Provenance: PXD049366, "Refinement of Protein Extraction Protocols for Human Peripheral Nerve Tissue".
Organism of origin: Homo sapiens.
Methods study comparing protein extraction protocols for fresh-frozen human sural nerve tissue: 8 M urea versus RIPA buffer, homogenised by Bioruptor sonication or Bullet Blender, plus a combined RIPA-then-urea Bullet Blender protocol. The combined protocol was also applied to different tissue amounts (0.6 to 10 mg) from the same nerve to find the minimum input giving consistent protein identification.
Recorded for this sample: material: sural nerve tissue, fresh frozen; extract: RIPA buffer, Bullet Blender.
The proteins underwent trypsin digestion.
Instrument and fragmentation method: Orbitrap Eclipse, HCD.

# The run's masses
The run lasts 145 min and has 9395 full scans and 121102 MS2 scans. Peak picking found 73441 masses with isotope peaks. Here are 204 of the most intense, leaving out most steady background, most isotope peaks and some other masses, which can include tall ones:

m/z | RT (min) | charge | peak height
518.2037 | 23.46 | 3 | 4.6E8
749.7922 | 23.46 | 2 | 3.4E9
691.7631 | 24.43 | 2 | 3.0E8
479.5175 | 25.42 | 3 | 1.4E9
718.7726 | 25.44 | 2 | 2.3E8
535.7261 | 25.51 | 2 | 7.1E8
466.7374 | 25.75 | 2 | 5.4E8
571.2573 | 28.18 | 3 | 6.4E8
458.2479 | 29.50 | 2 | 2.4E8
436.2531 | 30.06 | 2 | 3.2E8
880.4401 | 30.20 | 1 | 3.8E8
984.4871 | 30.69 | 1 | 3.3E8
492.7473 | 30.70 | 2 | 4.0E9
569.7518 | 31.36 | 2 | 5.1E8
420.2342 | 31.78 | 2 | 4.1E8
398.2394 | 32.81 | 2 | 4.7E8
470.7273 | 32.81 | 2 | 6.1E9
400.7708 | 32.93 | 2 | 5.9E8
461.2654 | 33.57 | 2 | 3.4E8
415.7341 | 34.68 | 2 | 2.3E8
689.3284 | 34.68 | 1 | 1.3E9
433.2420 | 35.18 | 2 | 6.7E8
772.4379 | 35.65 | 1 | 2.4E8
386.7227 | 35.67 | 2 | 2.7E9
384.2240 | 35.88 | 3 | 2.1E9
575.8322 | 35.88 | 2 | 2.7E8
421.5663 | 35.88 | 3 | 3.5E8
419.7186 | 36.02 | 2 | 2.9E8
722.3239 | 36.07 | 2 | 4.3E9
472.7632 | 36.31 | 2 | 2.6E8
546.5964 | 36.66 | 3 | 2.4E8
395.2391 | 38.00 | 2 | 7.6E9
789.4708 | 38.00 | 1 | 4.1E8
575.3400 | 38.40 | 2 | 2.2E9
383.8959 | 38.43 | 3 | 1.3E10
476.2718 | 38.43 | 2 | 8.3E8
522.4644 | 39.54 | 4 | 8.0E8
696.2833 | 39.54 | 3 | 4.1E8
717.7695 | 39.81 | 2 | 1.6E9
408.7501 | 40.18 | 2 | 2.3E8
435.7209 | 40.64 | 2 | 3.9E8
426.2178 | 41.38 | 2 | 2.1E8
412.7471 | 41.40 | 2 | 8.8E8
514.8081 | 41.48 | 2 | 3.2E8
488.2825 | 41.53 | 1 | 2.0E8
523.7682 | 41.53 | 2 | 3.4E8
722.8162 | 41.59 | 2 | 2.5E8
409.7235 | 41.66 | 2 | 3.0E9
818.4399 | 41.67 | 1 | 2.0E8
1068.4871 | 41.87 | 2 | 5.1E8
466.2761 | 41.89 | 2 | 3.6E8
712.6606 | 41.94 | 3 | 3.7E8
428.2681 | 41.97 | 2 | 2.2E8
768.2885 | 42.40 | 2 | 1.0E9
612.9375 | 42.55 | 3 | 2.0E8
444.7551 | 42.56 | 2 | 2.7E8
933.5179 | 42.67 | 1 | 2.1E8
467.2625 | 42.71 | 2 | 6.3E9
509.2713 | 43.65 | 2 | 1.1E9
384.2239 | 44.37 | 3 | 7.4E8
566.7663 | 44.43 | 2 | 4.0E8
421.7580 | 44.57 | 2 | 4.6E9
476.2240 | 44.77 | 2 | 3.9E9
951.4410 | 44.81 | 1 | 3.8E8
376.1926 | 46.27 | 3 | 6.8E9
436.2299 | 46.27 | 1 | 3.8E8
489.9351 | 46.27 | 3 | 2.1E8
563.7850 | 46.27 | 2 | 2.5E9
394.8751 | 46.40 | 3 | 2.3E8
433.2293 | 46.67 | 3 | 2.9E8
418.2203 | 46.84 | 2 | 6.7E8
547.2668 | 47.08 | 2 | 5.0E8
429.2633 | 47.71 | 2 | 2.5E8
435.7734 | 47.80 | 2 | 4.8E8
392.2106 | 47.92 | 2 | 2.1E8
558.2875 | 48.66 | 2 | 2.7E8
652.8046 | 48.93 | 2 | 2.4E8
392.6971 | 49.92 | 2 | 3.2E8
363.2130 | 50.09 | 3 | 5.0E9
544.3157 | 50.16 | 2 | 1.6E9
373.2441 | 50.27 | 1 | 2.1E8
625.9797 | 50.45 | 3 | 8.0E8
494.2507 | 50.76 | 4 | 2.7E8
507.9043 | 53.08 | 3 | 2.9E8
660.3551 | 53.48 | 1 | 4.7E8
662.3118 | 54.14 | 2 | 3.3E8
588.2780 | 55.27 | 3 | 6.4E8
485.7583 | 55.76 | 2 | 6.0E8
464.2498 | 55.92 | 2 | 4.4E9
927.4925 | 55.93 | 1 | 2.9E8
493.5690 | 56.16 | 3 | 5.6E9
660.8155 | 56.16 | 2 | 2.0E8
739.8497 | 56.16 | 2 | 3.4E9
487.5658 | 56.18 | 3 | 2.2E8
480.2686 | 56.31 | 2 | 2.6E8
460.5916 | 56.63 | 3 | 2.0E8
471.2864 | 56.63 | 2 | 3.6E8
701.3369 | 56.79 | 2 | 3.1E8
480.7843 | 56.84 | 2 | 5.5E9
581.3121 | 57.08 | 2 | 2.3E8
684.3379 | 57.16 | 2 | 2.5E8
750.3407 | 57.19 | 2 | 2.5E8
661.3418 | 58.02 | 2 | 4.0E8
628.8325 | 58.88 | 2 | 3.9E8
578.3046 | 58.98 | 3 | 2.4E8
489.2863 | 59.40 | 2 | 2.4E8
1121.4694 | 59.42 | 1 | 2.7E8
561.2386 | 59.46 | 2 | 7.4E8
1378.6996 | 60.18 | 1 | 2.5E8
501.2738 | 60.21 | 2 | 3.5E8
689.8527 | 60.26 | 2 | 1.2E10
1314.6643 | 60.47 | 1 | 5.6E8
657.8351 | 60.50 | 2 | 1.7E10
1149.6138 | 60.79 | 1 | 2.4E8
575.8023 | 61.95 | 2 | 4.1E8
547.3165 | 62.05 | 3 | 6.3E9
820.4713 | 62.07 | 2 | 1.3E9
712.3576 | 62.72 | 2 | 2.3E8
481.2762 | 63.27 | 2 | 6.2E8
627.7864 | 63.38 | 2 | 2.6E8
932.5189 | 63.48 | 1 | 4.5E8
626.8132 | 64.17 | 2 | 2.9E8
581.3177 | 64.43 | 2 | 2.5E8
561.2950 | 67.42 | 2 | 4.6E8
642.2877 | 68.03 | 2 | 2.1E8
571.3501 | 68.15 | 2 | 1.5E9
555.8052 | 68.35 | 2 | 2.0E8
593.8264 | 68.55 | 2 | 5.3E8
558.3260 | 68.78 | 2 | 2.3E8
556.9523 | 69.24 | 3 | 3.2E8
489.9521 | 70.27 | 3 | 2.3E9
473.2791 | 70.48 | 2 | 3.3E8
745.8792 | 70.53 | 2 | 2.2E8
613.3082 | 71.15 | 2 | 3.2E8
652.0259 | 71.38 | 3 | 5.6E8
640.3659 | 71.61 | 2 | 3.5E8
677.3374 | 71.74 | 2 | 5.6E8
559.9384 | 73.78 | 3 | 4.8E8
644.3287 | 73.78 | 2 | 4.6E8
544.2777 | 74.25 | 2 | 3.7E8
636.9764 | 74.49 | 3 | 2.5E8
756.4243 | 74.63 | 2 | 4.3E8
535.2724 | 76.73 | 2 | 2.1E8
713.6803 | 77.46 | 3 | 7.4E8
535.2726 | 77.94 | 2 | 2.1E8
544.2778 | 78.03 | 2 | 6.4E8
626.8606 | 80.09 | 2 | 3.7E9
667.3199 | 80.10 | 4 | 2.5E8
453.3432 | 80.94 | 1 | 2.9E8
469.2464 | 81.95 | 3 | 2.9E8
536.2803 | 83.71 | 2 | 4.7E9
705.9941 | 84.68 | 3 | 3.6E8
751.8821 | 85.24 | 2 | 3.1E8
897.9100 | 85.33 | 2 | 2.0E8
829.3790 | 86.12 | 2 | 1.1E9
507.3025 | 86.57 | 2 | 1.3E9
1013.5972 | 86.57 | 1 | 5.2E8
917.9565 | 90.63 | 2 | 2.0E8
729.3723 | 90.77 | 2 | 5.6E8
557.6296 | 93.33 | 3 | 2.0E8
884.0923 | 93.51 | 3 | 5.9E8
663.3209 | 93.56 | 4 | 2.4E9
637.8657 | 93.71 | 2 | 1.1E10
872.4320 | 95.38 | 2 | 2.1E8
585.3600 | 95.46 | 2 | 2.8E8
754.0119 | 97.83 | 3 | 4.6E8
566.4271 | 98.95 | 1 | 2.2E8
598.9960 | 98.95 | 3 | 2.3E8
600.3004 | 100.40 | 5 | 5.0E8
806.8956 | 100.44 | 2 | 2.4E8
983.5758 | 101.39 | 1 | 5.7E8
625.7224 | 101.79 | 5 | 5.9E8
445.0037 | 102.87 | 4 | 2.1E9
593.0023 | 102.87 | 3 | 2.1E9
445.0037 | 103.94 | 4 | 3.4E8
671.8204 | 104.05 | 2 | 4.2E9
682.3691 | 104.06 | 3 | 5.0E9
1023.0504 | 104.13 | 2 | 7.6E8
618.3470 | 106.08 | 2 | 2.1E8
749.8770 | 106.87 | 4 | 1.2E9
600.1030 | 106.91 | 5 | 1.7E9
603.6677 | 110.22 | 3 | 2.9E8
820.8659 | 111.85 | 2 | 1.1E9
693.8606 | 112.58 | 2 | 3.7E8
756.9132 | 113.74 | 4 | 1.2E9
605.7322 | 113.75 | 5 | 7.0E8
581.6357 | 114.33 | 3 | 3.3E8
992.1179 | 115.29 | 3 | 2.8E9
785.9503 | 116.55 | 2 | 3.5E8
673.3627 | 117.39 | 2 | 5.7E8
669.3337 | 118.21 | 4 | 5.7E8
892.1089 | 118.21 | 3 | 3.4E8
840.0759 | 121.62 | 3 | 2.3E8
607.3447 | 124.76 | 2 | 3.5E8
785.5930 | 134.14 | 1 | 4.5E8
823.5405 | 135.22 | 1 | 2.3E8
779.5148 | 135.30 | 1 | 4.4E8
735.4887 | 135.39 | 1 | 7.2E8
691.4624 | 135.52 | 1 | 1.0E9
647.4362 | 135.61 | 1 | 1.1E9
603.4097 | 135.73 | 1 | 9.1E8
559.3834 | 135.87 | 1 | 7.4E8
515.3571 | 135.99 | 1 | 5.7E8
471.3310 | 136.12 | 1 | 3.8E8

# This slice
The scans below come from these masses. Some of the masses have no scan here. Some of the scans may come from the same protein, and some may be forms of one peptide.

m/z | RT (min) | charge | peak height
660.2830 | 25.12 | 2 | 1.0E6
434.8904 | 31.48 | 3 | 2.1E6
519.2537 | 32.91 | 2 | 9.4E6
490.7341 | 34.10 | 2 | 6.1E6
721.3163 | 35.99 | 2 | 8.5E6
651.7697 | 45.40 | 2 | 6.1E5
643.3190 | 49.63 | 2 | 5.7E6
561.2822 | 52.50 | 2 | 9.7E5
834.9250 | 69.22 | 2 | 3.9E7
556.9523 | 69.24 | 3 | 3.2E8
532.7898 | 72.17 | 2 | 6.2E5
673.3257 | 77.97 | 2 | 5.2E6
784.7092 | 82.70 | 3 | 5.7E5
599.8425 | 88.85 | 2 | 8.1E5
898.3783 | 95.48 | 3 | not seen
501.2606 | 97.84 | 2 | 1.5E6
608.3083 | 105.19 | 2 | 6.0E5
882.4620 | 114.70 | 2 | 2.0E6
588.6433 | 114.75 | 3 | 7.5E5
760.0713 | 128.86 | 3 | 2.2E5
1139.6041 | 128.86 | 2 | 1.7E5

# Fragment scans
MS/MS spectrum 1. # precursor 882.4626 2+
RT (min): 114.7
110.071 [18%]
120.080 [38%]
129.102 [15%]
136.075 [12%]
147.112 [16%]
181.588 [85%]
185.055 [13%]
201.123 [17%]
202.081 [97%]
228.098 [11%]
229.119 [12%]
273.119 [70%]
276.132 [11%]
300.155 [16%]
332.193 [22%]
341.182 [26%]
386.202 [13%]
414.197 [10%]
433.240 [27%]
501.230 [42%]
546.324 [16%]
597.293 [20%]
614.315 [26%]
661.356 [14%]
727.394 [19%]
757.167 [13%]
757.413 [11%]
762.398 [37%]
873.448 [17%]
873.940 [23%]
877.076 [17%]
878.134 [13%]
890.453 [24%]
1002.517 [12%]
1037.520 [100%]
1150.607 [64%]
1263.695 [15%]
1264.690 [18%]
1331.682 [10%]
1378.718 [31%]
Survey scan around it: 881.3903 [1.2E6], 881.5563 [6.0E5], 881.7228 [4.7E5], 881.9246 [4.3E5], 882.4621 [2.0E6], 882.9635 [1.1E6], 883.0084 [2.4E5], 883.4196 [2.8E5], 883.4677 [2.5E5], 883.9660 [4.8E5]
Annotation: 147.112 [y1 +K], 332.193 [y3 +GQ], 433.240 [y4 +T], 546.324 [y5 +L], 661.356 [y6 +D], 762.398 [y7 +T], 890.453 [y8 +Q], 1037.520 [y9 +F], 1150.607 [y10 +I], 1263.695 [y11 +I], 1378.718 [y12 +D], 202.081 [b2 +SN], 273.119 [b3 +A], 386.202 [b4 +L], 501.230 [b5 +D], 614.315 [b6 +I], 727.394 [b7 +I], 1002.517 [b9 +FQ], 1331.682 [b12 +TDL], 129.102 [y1-H2O], 185.055 [b2-NH3], 597.293 [b6-NH3], 873.448 [precursor-H2O 2+], 873.940 [precursor-NH3 2+], 201.123 [internal-LD-CO], 229.119 [internal-LD], 276.132 [internal-FQ], 300.155 [internal-ALD], 414.197 [internal-NALD], 120.080 [imm(F)], 1264.690 [y11 M+1]
Peptide call: SNALDIIFQTDLTGQK (confidence 0.99)
Source protein: Complement C1s subcomponent (C1S, P09871)

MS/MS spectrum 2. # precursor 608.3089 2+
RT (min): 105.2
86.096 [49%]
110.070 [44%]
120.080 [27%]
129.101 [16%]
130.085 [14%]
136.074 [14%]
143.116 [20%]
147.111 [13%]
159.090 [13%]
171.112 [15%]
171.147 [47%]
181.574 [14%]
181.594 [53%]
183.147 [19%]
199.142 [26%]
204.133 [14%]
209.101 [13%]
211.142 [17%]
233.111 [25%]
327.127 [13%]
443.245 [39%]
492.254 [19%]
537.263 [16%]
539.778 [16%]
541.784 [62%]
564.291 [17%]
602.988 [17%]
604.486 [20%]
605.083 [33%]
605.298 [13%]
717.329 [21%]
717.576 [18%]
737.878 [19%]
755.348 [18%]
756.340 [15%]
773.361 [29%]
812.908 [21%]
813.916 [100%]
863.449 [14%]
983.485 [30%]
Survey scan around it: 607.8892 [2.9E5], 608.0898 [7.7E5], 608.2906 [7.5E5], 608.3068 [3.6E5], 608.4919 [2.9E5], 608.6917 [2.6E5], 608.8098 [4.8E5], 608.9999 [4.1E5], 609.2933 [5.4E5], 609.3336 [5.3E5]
Annotation: no ion series assigned
Peptide call: unidentified

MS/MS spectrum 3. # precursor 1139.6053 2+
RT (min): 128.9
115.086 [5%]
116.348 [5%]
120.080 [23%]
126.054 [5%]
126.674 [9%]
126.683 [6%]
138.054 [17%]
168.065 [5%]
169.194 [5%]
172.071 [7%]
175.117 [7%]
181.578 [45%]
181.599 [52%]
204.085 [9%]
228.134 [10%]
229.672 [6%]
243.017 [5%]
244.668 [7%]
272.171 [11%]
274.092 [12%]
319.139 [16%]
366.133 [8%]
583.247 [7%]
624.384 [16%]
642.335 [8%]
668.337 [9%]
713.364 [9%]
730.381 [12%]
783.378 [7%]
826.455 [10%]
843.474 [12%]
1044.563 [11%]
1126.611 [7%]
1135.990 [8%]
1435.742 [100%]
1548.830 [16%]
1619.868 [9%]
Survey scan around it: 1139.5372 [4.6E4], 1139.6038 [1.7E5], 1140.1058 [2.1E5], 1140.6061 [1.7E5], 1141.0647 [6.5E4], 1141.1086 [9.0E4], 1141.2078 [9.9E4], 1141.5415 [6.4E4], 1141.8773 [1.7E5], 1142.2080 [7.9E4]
Annotation: 175.117 [y1 +R], 272.171 [y2 +P], 624.384 [y6], 1044.563 [y10], 1435.742 [y13 +PFF], 1548.830 [y14 +L], 1619.868 [y15 +A], 172.071 [b2 +NG], 319.139 [b3 +F], 730.381 [b7], 843.474 [b8 +L], 642.335 [b6-NH3], 713.364 [b7-NH3], 826.455 [b8-NH3], 228.134 [internal-LN], 120.080 [imm(F)]
Peptide call: NGFLNLALPFFGFSEPLAAPR (confidence 0.90)
Source protein: Ubiquitin-like modifier-activating enzyme 1 (UBA1, P22314)

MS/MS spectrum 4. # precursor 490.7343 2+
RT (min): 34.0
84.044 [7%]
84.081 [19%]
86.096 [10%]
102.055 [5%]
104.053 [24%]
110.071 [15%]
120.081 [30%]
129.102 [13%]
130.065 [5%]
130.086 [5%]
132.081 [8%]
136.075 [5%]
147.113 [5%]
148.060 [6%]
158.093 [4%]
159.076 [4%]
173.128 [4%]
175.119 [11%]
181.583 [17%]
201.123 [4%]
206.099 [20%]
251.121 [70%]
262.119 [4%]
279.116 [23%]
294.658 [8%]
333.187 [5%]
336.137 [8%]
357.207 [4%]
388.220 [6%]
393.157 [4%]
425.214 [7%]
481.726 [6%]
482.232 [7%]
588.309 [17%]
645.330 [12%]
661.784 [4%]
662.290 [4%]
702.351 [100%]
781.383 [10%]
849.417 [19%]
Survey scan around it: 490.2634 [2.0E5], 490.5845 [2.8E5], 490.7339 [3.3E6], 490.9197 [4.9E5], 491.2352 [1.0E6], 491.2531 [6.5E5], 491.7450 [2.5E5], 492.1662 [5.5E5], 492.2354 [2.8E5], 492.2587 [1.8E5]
Annotation: 175.119 [y1 +R], 333.187 [y3 +AS], 588.309 [y6 +PGT], 294.658 [y6 2+], 645.330 [y7 +G], 702.351 [y8 +G], 849.417 [y9 +F], 425.214 [y9 2+], 279.116 [b2 +MF], 336.137 [b3 +G], 393.157 [b4 +G], 158.093 [y1-NH3], 251.121 [a2], 481.726 [precursor-H2O 2+], 159.076 [internal-GT], 262.119 [internal-FGG], 104.053 [imm(M)], 120.081 [imm(F)], 482.232 [precursor-H2O 2+ M+1]
Peptide call: MFGGPGTASR (confidence 0.99)
Source protein: Vimentin (VIM, P08670)

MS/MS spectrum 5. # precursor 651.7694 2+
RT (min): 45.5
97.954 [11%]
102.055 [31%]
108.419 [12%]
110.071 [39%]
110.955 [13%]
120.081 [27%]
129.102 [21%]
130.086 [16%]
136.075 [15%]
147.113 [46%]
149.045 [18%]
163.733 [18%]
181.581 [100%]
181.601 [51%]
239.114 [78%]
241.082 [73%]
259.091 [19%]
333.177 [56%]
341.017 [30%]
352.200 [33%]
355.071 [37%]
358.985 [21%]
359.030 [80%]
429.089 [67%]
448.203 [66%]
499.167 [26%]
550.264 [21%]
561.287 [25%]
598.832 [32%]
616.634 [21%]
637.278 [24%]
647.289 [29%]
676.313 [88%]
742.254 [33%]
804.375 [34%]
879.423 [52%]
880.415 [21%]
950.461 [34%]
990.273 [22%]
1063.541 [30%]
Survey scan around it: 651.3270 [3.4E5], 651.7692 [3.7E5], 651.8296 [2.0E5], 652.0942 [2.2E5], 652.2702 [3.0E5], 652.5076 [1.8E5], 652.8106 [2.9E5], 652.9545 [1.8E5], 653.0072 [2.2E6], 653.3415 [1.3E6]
Annotation: 147.113 [y1 +K], 333.177 [y3 +GE], 448.203 [y4 +D], 561.287 [y5 +L], 676.313 [y6 +D], 804.375 [y7 +Q], 241.082 [b2 +(-17.03)-QE], 499.167 [b4 +EE], 742.254 [b6 +QD], 129.102 [y1-H2O], 130.086 [y1-NH3], 102.055 [imm(E)]
Peptide call: (-17.03)-QEEEQDLDGEK (confidence 0.99)
Source protein: Matrix-remodeling-associated protein 7 (MXRA7, P84157)
Probably co-isolated: THLAPYSDELR/2 at m/z 651.33, with 239.114 [b2], 352.200 [b3], 879.423 [y7], 950.461 [y8], 1063.541 [y9]

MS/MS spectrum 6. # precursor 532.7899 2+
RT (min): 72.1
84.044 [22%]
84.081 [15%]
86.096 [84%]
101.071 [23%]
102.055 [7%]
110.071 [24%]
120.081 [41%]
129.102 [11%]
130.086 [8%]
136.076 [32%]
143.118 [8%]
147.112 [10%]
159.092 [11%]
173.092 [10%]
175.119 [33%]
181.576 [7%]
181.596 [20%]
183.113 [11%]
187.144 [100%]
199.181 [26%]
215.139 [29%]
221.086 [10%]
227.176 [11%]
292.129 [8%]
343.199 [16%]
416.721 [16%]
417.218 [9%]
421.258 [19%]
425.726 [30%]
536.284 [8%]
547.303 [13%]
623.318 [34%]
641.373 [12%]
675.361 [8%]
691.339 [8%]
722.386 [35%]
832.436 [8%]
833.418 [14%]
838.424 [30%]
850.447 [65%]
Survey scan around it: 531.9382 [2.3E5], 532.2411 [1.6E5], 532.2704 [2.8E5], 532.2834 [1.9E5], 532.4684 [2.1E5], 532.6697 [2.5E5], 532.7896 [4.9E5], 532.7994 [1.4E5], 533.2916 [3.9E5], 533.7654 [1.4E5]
Annotation: 175.119 [y1 +R], 421.258 [y3 +FV], 536.284 [y4 +D], 623.318 [y5 +S], 722.386 [y6 +V], 850.447 [y7 +Q], 425.726 [y7 2+], 215.139 [b2 +TI], 343.199 [b3 +Q], 832.436 [y7-H2O], 833.418 [y7-NH3], 416.721 [y7-H2O 2+], 417.218 [y7-NH3 2+], 187.144 [a2], 84.044 [imm(Q-NH3)], 86.096 [imm(L/I)], 101.071 [imm(Q)], 120.081 [imm(F)]
Peptide call: TIQVSDFVR (confidence 0.99)
Source protein: Peptidyl-prolyl cis-trans isomerase FKBP9 (FKBP9, O95302)

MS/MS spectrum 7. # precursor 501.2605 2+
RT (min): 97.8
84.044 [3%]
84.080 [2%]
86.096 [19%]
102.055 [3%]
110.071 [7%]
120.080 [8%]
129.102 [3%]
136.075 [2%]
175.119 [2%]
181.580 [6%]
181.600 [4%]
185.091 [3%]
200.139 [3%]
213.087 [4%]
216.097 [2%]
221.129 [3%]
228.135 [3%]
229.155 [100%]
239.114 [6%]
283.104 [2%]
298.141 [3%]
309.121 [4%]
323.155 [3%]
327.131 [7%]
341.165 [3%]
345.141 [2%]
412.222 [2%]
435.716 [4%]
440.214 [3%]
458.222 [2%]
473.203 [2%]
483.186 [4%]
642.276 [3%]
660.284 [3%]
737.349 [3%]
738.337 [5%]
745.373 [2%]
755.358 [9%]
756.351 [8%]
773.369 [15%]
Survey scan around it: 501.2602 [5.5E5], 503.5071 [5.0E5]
Annotation: 229.155 [y2 +PL], 345.141 [b3 +ETN], 458.222 [b4 +L], 660.284 [b6 +DS], 773.369 [b7 +L], 213.087 [b2-H2O], 327.131 [b3-H2O], 440.214 [b4-H2O], 642.276 [b6-H2O], 755.358 [b7-H2O], 102.055 [a1], 745.373 [a7], 200.139 [internal-NL-CO], 216.097 [internal-TN], 228.135 [internal-NL], 84.044 [imm(E-H2O)], 86.096 [imm(L/I)]
Peptide call: ETNLDSLPL (confidence 0.98)
Source protein: Vimentin (VIM, P08670)

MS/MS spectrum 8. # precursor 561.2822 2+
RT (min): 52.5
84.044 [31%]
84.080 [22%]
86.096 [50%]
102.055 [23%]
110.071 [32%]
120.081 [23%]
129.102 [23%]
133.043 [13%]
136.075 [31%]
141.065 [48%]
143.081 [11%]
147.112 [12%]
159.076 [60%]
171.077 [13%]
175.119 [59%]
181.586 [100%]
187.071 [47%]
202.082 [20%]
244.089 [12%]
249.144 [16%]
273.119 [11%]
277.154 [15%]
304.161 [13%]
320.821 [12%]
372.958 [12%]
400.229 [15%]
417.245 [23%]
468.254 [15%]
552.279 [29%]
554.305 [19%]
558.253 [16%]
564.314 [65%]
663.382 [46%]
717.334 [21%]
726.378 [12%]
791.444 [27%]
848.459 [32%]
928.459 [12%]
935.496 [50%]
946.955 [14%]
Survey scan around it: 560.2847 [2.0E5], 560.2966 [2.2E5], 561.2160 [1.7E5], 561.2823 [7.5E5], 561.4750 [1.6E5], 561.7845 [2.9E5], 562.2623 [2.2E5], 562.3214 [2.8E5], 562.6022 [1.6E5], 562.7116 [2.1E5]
Annotation: 175.119 [y1 +R], 304.161 [y2 +E], 417.245 [y3 +L], 564.314 [y4 +F], 663.382 [y5 +V], 791.444 [y7 +GA], 848.459 [y8 +G], 935.496 [y9 +S], 468.254 [y9 2+], 187.071 [b2 +GE], 558.253 [b7], 159.076 [a2], 552.279 [precursor-H2O 2+], 202.082 [internal-SGG], 273.119 [internal-SGGA], 84.044 [imm(E-H2O)], 86.096 [imm(L/I)], 102.055 [imm(E)], 120.081 [imm(F)]
Peptide call: GESGGAVFLER (confidence 0.99)
Source protein: Complement C2 (C2, P06681)

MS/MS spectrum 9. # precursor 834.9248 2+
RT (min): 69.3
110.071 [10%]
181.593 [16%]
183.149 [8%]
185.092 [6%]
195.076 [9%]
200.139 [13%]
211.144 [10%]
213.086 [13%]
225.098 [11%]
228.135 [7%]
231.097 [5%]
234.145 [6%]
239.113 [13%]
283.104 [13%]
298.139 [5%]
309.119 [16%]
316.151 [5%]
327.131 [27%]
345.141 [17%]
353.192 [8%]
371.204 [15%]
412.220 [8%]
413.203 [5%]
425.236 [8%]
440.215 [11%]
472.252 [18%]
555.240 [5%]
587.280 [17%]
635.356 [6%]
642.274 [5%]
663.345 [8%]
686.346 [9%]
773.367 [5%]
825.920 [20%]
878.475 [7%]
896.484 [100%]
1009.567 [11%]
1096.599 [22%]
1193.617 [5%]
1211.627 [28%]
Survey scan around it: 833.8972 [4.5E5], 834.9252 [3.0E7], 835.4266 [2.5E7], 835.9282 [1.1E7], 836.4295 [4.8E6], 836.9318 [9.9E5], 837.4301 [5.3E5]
Relative to scan 7, this peptide measures about 667.33 Da heavier. Shared peaks include that scan's b3 and b7. Shifted by that mass: scan 7's y2 to 896.484 (y8 here).
Annotation: 234.145 [y2 +SK], 371.204 [y3 +H], 472.252 [y4 +T], 587.280 [y5 +D], 686.346 [y6 +V], 896.484 [y8 +PL], 1009.567 [y9 +L], 1096.599 [y10 +S], 1211.627 [y11 +D], 231.097 [b2 +ET], 345.141 [b3 +N], 773.367 [b7], 353.192 [y3-H2O], 878.475 [y8-H2O], 1193.617 [y11-H2O], 213.086 [b2-H2O], 327.131 [b3-H2O], 440.215 [b4-H2O], 555.240 [b5-H2O], 642.274 [b6-H2O], 825.920 [precursor-H2O 2+], 183.149 [internal-LP-CO], 200.139 [internal-NL-CO], 211.144 [internal-LP], 225.098 [internal-HS], 228.135 [internal-NL], 239.113 [internal-TH], 298.139 [internal-LDS-H2O], 316.151 [internal-LDS], 413.203 [internal-DSLP], 425.236 [internal-PLVD], 663.345 [internal-PLVDTH], 110.071 [imm(H)]
Peptide call: ETNLDSLPLVDTHSK (confidence 0.99)
Source protein: Vimentin (VIM, P08670)

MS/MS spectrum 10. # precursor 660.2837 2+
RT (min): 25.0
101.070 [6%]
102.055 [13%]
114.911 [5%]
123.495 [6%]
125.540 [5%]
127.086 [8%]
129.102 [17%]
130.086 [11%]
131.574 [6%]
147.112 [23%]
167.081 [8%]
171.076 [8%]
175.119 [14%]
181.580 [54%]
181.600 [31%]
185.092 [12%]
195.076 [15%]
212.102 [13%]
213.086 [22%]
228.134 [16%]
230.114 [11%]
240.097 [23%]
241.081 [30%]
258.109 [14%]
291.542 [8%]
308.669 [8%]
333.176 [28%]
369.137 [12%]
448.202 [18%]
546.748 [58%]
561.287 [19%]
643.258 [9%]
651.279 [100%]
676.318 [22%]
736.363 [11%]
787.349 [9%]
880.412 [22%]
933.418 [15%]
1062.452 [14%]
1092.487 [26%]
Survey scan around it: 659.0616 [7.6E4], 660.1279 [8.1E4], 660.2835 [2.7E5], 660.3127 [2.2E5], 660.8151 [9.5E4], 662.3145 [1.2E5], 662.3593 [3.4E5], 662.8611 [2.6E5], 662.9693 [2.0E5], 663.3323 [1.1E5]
Against scan 5, the neutral mass is about 17.03 Da heavier. Recurring here: scan 5's y1, y3, y4, y5 and y6. Shifted by that mass: scan 5's b2 to 258.109.
Annotation: 147.112 [y1 +K], 333.176 [y3 +GE], 448.202 [y4 +D], 561.287 [y5 +L], 676.318 [y6 +D], 933.418 [y8 +EQ], 1062.452 [y9 +E], 258.109 [b2 +QE], 129.102 [y1-H2O], 130.086 [y1-NH3], 787.349 [y7-NH3], 240.097 [b2-H2O], 241.081 [b2-NH3], 369.137 [b3-H2O], 101.070 [a1], 230.114 [a2], 651.279 [precursor-H2O 2+], 102.055 [imm(E)]
Peptide call: QEEEQDLDGEK (confidence 0.99)
Source protein: Matrix-remodeling-associated protein 7 (MXRA7, P84157)

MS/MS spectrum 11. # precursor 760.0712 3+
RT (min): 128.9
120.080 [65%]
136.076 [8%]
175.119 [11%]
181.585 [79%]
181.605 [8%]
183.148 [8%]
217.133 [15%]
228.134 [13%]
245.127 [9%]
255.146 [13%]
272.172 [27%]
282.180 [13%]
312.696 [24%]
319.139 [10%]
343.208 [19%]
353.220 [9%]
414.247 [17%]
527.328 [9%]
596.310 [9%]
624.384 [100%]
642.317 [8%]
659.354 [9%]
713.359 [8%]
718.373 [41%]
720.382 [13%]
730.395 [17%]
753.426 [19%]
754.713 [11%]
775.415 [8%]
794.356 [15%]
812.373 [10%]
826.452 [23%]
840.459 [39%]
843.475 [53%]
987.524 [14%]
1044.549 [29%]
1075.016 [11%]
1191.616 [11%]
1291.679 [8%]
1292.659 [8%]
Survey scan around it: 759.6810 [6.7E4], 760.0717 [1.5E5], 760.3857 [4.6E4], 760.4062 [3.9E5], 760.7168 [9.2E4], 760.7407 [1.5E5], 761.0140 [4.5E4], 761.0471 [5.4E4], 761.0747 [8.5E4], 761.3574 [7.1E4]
Same neutral mass as scan 3, in a different charge state and at about the same time. The peaks in common include scan 3's b3, b7, b8, y1, y2, y6 and y10.
Annotation: 175.119 [y1 +R], 272.172 [y2 +P], 343.208 [y3 +A], 414.247 [y4 +A], 527.328 [y5 +L], 624.384 [y6 +P], 312.696 [y6 2+], 753.426 [y7 +E], 840.459 [y8 +S], 987.524 [y9 +F], 1044.549 [y10 +G], 1191.616 [y11 +F], 596.310 [y11 2+], 718.373 [y13 2+ +PF], 319.139 [b3 +NGF], 659.354 [b6 +LNL], 730.395 [b7 +A], 843.475 [b8 +L], 1291.679 [b12], 255.146 [y2-NH3], 642.317 [b6-NH3], 713.359 [b7-NH3], 826.452 [b8-NH3], 217.133 [internal-PF-CO], 228.134 [internal-LN], 245.127 [internal-PF], 282.180 [internal-ALP], 353.220 [internal-PLAA], 120.080 [imm(F)]
Peptide call: NGFLNLALPFFGFSEPLAAPR (confidence 0.99)
Source protein: Ubiquitin-like modifier-activating enzyme 1 (UBA1, P22314)

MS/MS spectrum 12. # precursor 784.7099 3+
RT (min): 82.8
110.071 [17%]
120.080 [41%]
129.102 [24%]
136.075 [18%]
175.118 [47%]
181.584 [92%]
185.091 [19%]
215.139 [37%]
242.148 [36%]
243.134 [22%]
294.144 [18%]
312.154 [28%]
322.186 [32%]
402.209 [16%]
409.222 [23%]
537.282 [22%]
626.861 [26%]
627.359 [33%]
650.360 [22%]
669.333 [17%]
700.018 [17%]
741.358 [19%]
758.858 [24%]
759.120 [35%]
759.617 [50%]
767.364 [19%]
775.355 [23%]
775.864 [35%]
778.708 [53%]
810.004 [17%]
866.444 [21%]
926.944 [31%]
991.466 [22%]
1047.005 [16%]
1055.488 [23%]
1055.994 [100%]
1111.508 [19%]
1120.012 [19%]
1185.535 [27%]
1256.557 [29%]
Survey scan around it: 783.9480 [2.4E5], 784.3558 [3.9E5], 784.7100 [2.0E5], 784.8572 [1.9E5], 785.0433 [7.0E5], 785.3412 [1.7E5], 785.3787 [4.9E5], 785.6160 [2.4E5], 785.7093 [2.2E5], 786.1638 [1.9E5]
Annotation: 175.118 [y1 +R], 322.186 [y2 +F], 409.222 [y3 +S], 537.282 [y4 +Q], 650.360 [y5 +L], 866.444 [y7 +N(+0.98)T], 926.944 [y15 2+], 991.466 [y16 2+ +E], 1055.994 [y17 2+ +E], 1120.012 [y18 2+ +Q], 242.148 [b2 +LQ], 1111.508 [y18-NH3 2+], 778.708 [precursor-H2O 3+], 215.139 [internal-TL], 120.080 [imm(F)]
Peptide call: LQEEMLQREEAEN(+0.98)TLQSFR (confidence 0.90)
Source protein: Vimentin (VIM, P08670)

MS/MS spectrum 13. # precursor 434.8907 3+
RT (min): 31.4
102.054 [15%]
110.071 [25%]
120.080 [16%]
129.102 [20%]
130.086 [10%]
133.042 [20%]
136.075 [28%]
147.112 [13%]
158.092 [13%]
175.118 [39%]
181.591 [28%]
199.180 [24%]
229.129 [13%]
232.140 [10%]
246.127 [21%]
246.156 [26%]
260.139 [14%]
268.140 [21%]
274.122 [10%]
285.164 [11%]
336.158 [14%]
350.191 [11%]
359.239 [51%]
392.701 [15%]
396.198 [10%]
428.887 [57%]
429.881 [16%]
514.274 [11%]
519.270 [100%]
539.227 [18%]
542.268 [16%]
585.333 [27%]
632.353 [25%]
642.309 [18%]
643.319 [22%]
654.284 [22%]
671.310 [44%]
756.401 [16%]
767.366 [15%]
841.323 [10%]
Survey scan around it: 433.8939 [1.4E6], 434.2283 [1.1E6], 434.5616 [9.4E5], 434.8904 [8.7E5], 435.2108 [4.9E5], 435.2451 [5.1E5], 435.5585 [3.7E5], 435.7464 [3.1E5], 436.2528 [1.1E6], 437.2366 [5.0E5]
Annotation: 175.118 [y1 +R], 246.156 [y2 +A], 359.239 [y3 +L], 519.270 [y4 +C(+57.02)], 260.139 [y4 2+], 632.353 [y5 +L], 285.164 [b2 +QR], 542.268 [b4 +QE], 671.310 [b5 +E], 336.158 [b5 2+], 392.701 [b6 2+ +L], 158.092 [y1-NH3], 229.129 [y2-NH3], 268.140 [b2-NH3], 396.198 [b3-NH3], 654.284 [b5-NH3], 767.366 [b6-NH3], 514.274 [a4], 643.319 [a5], 428.887 [precursor-H2O 3+], 246.127 [internal-LC(+57.02)-CO], 274.122 [internal-LC(+57.02)], 102.054 [imm(E)], 133.042 [imm(C(cam))]
Peptide call: QRQEELC(+57.02)LAR (confidence 0.99)
Source protein: Retinol-binding protein 4 (RBP4, P02753)

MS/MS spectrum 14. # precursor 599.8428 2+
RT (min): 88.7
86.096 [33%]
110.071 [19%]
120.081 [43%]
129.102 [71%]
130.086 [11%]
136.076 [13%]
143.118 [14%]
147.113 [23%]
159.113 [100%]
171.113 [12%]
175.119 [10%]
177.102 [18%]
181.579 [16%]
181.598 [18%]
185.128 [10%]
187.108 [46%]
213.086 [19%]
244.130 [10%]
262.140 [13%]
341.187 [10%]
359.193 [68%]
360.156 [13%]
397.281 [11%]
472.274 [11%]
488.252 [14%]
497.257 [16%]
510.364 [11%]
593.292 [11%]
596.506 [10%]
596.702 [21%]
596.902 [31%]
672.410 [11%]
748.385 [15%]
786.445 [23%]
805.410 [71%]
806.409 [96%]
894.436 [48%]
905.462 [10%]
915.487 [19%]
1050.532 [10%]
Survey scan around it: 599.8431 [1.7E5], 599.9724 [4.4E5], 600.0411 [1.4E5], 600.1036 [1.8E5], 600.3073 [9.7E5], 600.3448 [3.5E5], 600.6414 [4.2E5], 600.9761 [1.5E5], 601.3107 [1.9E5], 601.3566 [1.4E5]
Annotation: 147.113 [y1 +K], 262.140 [y2 +D], 359.193 [y3 +P], 472.274 [y4 +I], 915.487 [y8], 171.113 [b2 +LG], 129.102 [y1-H2O], 130.086 [y1-NH3], 244.130 [y2-H2O], 143.118 [a2], 86.096 [imm(L/I)]
Peptide call: LGLKNNSIPDK (confidence 0.99)
Source protein: Lactadherin (MFGE8, Q08431)

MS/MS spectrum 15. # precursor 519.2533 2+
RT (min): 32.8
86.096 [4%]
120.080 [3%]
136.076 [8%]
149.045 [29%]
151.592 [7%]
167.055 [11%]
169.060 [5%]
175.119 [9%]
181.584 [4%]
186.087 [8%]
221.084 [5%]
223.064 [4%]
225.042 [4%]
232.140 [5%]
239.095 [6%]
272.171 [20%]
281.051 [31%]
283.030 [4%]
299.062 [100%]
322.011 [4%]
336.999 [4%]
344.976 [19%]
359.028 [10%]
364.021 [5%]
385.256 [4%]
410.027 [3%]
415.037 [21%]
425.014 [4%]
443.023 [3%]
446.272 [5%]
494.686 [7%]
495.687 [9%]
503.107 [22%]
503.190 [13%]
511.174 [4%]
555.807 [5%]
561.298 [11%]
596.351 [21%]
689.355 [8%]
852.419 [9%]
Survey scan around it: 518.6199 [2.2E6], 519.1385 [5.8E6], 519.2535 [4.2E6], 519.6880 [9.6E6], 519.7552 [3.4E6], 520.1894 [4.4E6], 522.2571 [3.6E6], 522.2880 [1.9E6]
Annotation: 175.119 [y1 +R], 232.140 [y2 +G], 446.272 [y4 +TI], 561.298 [y5 +D], 689.355 [y6 +Q], 852.419 [y7 +Y], 186.087 [b2 +AN], 169.060 [b2-NH3], 86.096 [imm(L/I)], 136.076 [imm(Y)]
Peptide call: ANYQDTIGR (confidence 0.99)
Source protein: Vimentin (VIM, P08670)

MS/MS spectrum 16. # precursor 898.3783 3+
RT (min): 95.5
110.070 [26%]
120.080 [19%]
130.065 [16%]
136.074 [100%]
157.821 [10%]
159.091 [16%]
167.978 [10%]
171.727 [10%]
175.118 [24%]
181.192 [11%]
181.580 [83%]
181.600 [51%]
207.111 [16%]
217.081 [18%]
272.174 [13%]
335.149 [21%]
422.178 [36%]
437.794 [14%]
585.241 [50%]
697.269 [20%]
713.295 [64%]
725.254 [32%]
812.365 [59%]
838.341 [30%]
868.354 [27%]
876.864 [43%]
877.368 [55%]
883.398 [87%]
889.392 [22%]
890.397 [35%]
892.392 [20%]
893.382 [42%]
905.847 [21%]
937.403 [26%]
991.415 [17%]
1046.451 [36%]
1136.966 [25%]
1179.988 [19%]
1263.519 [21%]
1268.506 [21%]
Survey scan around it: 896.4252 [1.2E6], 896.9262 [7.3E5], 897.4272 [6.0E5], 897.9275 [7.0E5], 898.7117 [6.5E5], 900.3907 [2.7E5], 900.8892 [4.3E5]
Annotation: 175.118 [y1 +R], 335.149 [y2 +C(+57.02)], 422.178 [y3 +S], 585.241 [y4 +Y], 713.295 [y5 +Q], 812.365 [y6 +V], 883.398 [y7 +A], 1046.451 [y8 +Y], 725.254 [b6], 838.341 [b7 +I], 937.403 [b8 +V], 1268.506 [b11 +DTD], 905.847 [b15 2+], 1179.988 [b20 2+], 217.081 [internal-DT], 110.070 [imm(H)], 136.074 [imm(Y)], 159.091 [imm(W)]
Peptide call: GNDDHWIVDTDYDTYAVQYSC(+57.02)R (confidence 0.99)
Source protein: Retinol-binding protein 4 (RBP4, P02753)

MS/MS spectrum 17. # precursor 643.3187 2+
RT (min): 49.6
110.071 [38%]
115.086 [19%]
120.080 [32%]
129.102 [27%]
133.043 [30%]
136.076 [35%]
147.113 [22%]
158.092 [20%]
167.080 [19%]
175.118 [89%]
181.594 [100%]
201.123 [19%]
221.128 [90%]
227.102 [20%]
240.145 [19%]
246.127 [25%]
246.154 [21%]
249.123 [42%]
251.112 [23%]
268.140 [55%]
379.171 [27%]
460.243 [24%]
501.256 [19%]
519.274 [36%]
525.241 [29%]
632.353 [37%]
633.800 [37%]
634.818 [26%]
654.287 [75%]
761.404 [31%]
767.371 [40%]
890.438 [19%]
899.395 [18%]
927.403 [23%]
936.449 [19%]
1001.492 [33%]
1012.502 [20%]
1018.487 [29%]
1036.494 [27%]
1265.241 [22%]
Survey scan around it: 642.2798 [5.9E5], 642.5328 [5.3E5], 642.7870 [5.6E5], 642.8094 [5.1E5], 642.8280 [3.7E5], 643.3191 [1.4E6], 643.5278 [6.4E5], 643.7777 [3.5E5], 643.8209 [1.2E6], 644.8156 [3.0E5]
Against scan 13, this peptide measures about 17.03 Da lighter. The peaks in common include scan 13's y1, y2, y4 and y5. Moved by the same mass: that scan's b2 to 268.140, b4 to 525.241, b5 to 654.287.
Annotation: 175.118 [y1 +R], 246.154 [y2 +A], 519.274 [y4 +C(+57.02)L], 632.353 [y5 +L], 761.404 [y6 +E], 890.438 [y7 +E], 1018.487 [y8 +Q], 268.140 [b2 +(-17.03)-QR], 525.241 [b4 +QE], 654.287 [b5 +E], 767.371 [b6 +L], 927.403 [b7 +C(+57.02)], 158.092 [y1-NH3], 501.256 [y4-H2O], 251.112 [b2-NH3], 379.171 [b3-NH3], 240.145 [a2], 634.818 [precursor-NH3 2+], 133.043 [imm(C(cam))]
Peptide call: (-17.03)-QRQEELC(+57.02)LAR (confidence 0.99)
Source protein: Retinol-binding protein 4 (RBP4, P02753)

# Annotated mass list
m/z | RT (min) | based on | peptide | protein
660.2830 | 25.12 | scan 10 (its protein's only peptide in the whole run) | QEEEQDLDGEK | MXRA7 (rests on one peptide)
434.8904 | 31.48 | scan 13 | QRQEELC(+57.02)LAR | RBP4
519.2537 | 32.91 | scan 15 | ANYQDTIGR | VIM
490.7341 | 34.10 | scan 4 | MFGGPGTASR | VIM
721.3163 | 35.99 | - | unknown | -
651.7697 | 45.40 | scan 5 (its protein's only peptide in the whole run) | (-17.03)-QEEEQDLDGEK | MXRA7 (rests on one peptide)
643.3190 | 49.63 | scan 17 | (-17.03)-QRQEELC(+57.02)LAR | RBP4
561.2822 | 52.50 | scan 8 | GESGGAVFLER | C2
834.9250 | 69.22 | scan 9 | ETNLDSLPLVDTHSK | VIM
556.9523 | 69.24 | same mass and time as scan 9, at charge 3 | ETNLDSLPLVDTHSK | VIM
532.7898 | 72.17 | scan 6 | TIQVSDFVR | FKBP9
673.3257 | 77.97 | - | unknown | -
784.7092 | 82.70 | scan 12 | LQEEMLQREEAEN(+0.98)TLQSFR | VIM
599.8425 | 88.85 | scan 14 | LGLKNNSIPDK | MFGE8
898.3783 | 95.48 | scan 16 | GNDDHWIVDTDYDTYAVQYSC(+57.02)R | RBP4
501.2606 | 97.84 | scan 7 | ETNLDSLPL | VIM
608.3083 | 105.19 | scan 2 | unknown | -
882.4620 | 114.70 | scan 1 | SNALDIIFQTDLTGQK | C1S
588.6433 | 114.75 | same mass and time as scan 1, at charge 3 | SNALDIIFQTDLTGQK | C1S
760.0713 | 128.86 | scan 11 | NGFLNLALPFFGFSEPLAAPR | UBA1
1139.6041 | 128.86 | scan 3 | NGFLNLALPFFGFSEPLAAPR | UBA1

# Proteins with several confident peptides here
- Scans 4, 7, 9, 12 and 15: 5 peptides of Vimentin (VIM, P08670). These scans cover residues 14-23, 189-207, 356-364 and 425-439 of its 466 residues.
- Scans 13, 16 and 17: 2 peptides of Retinol-binding protein 4 (RBP4, P02753). These scans cover residues 118-139 and 172-181 of its 201 residues.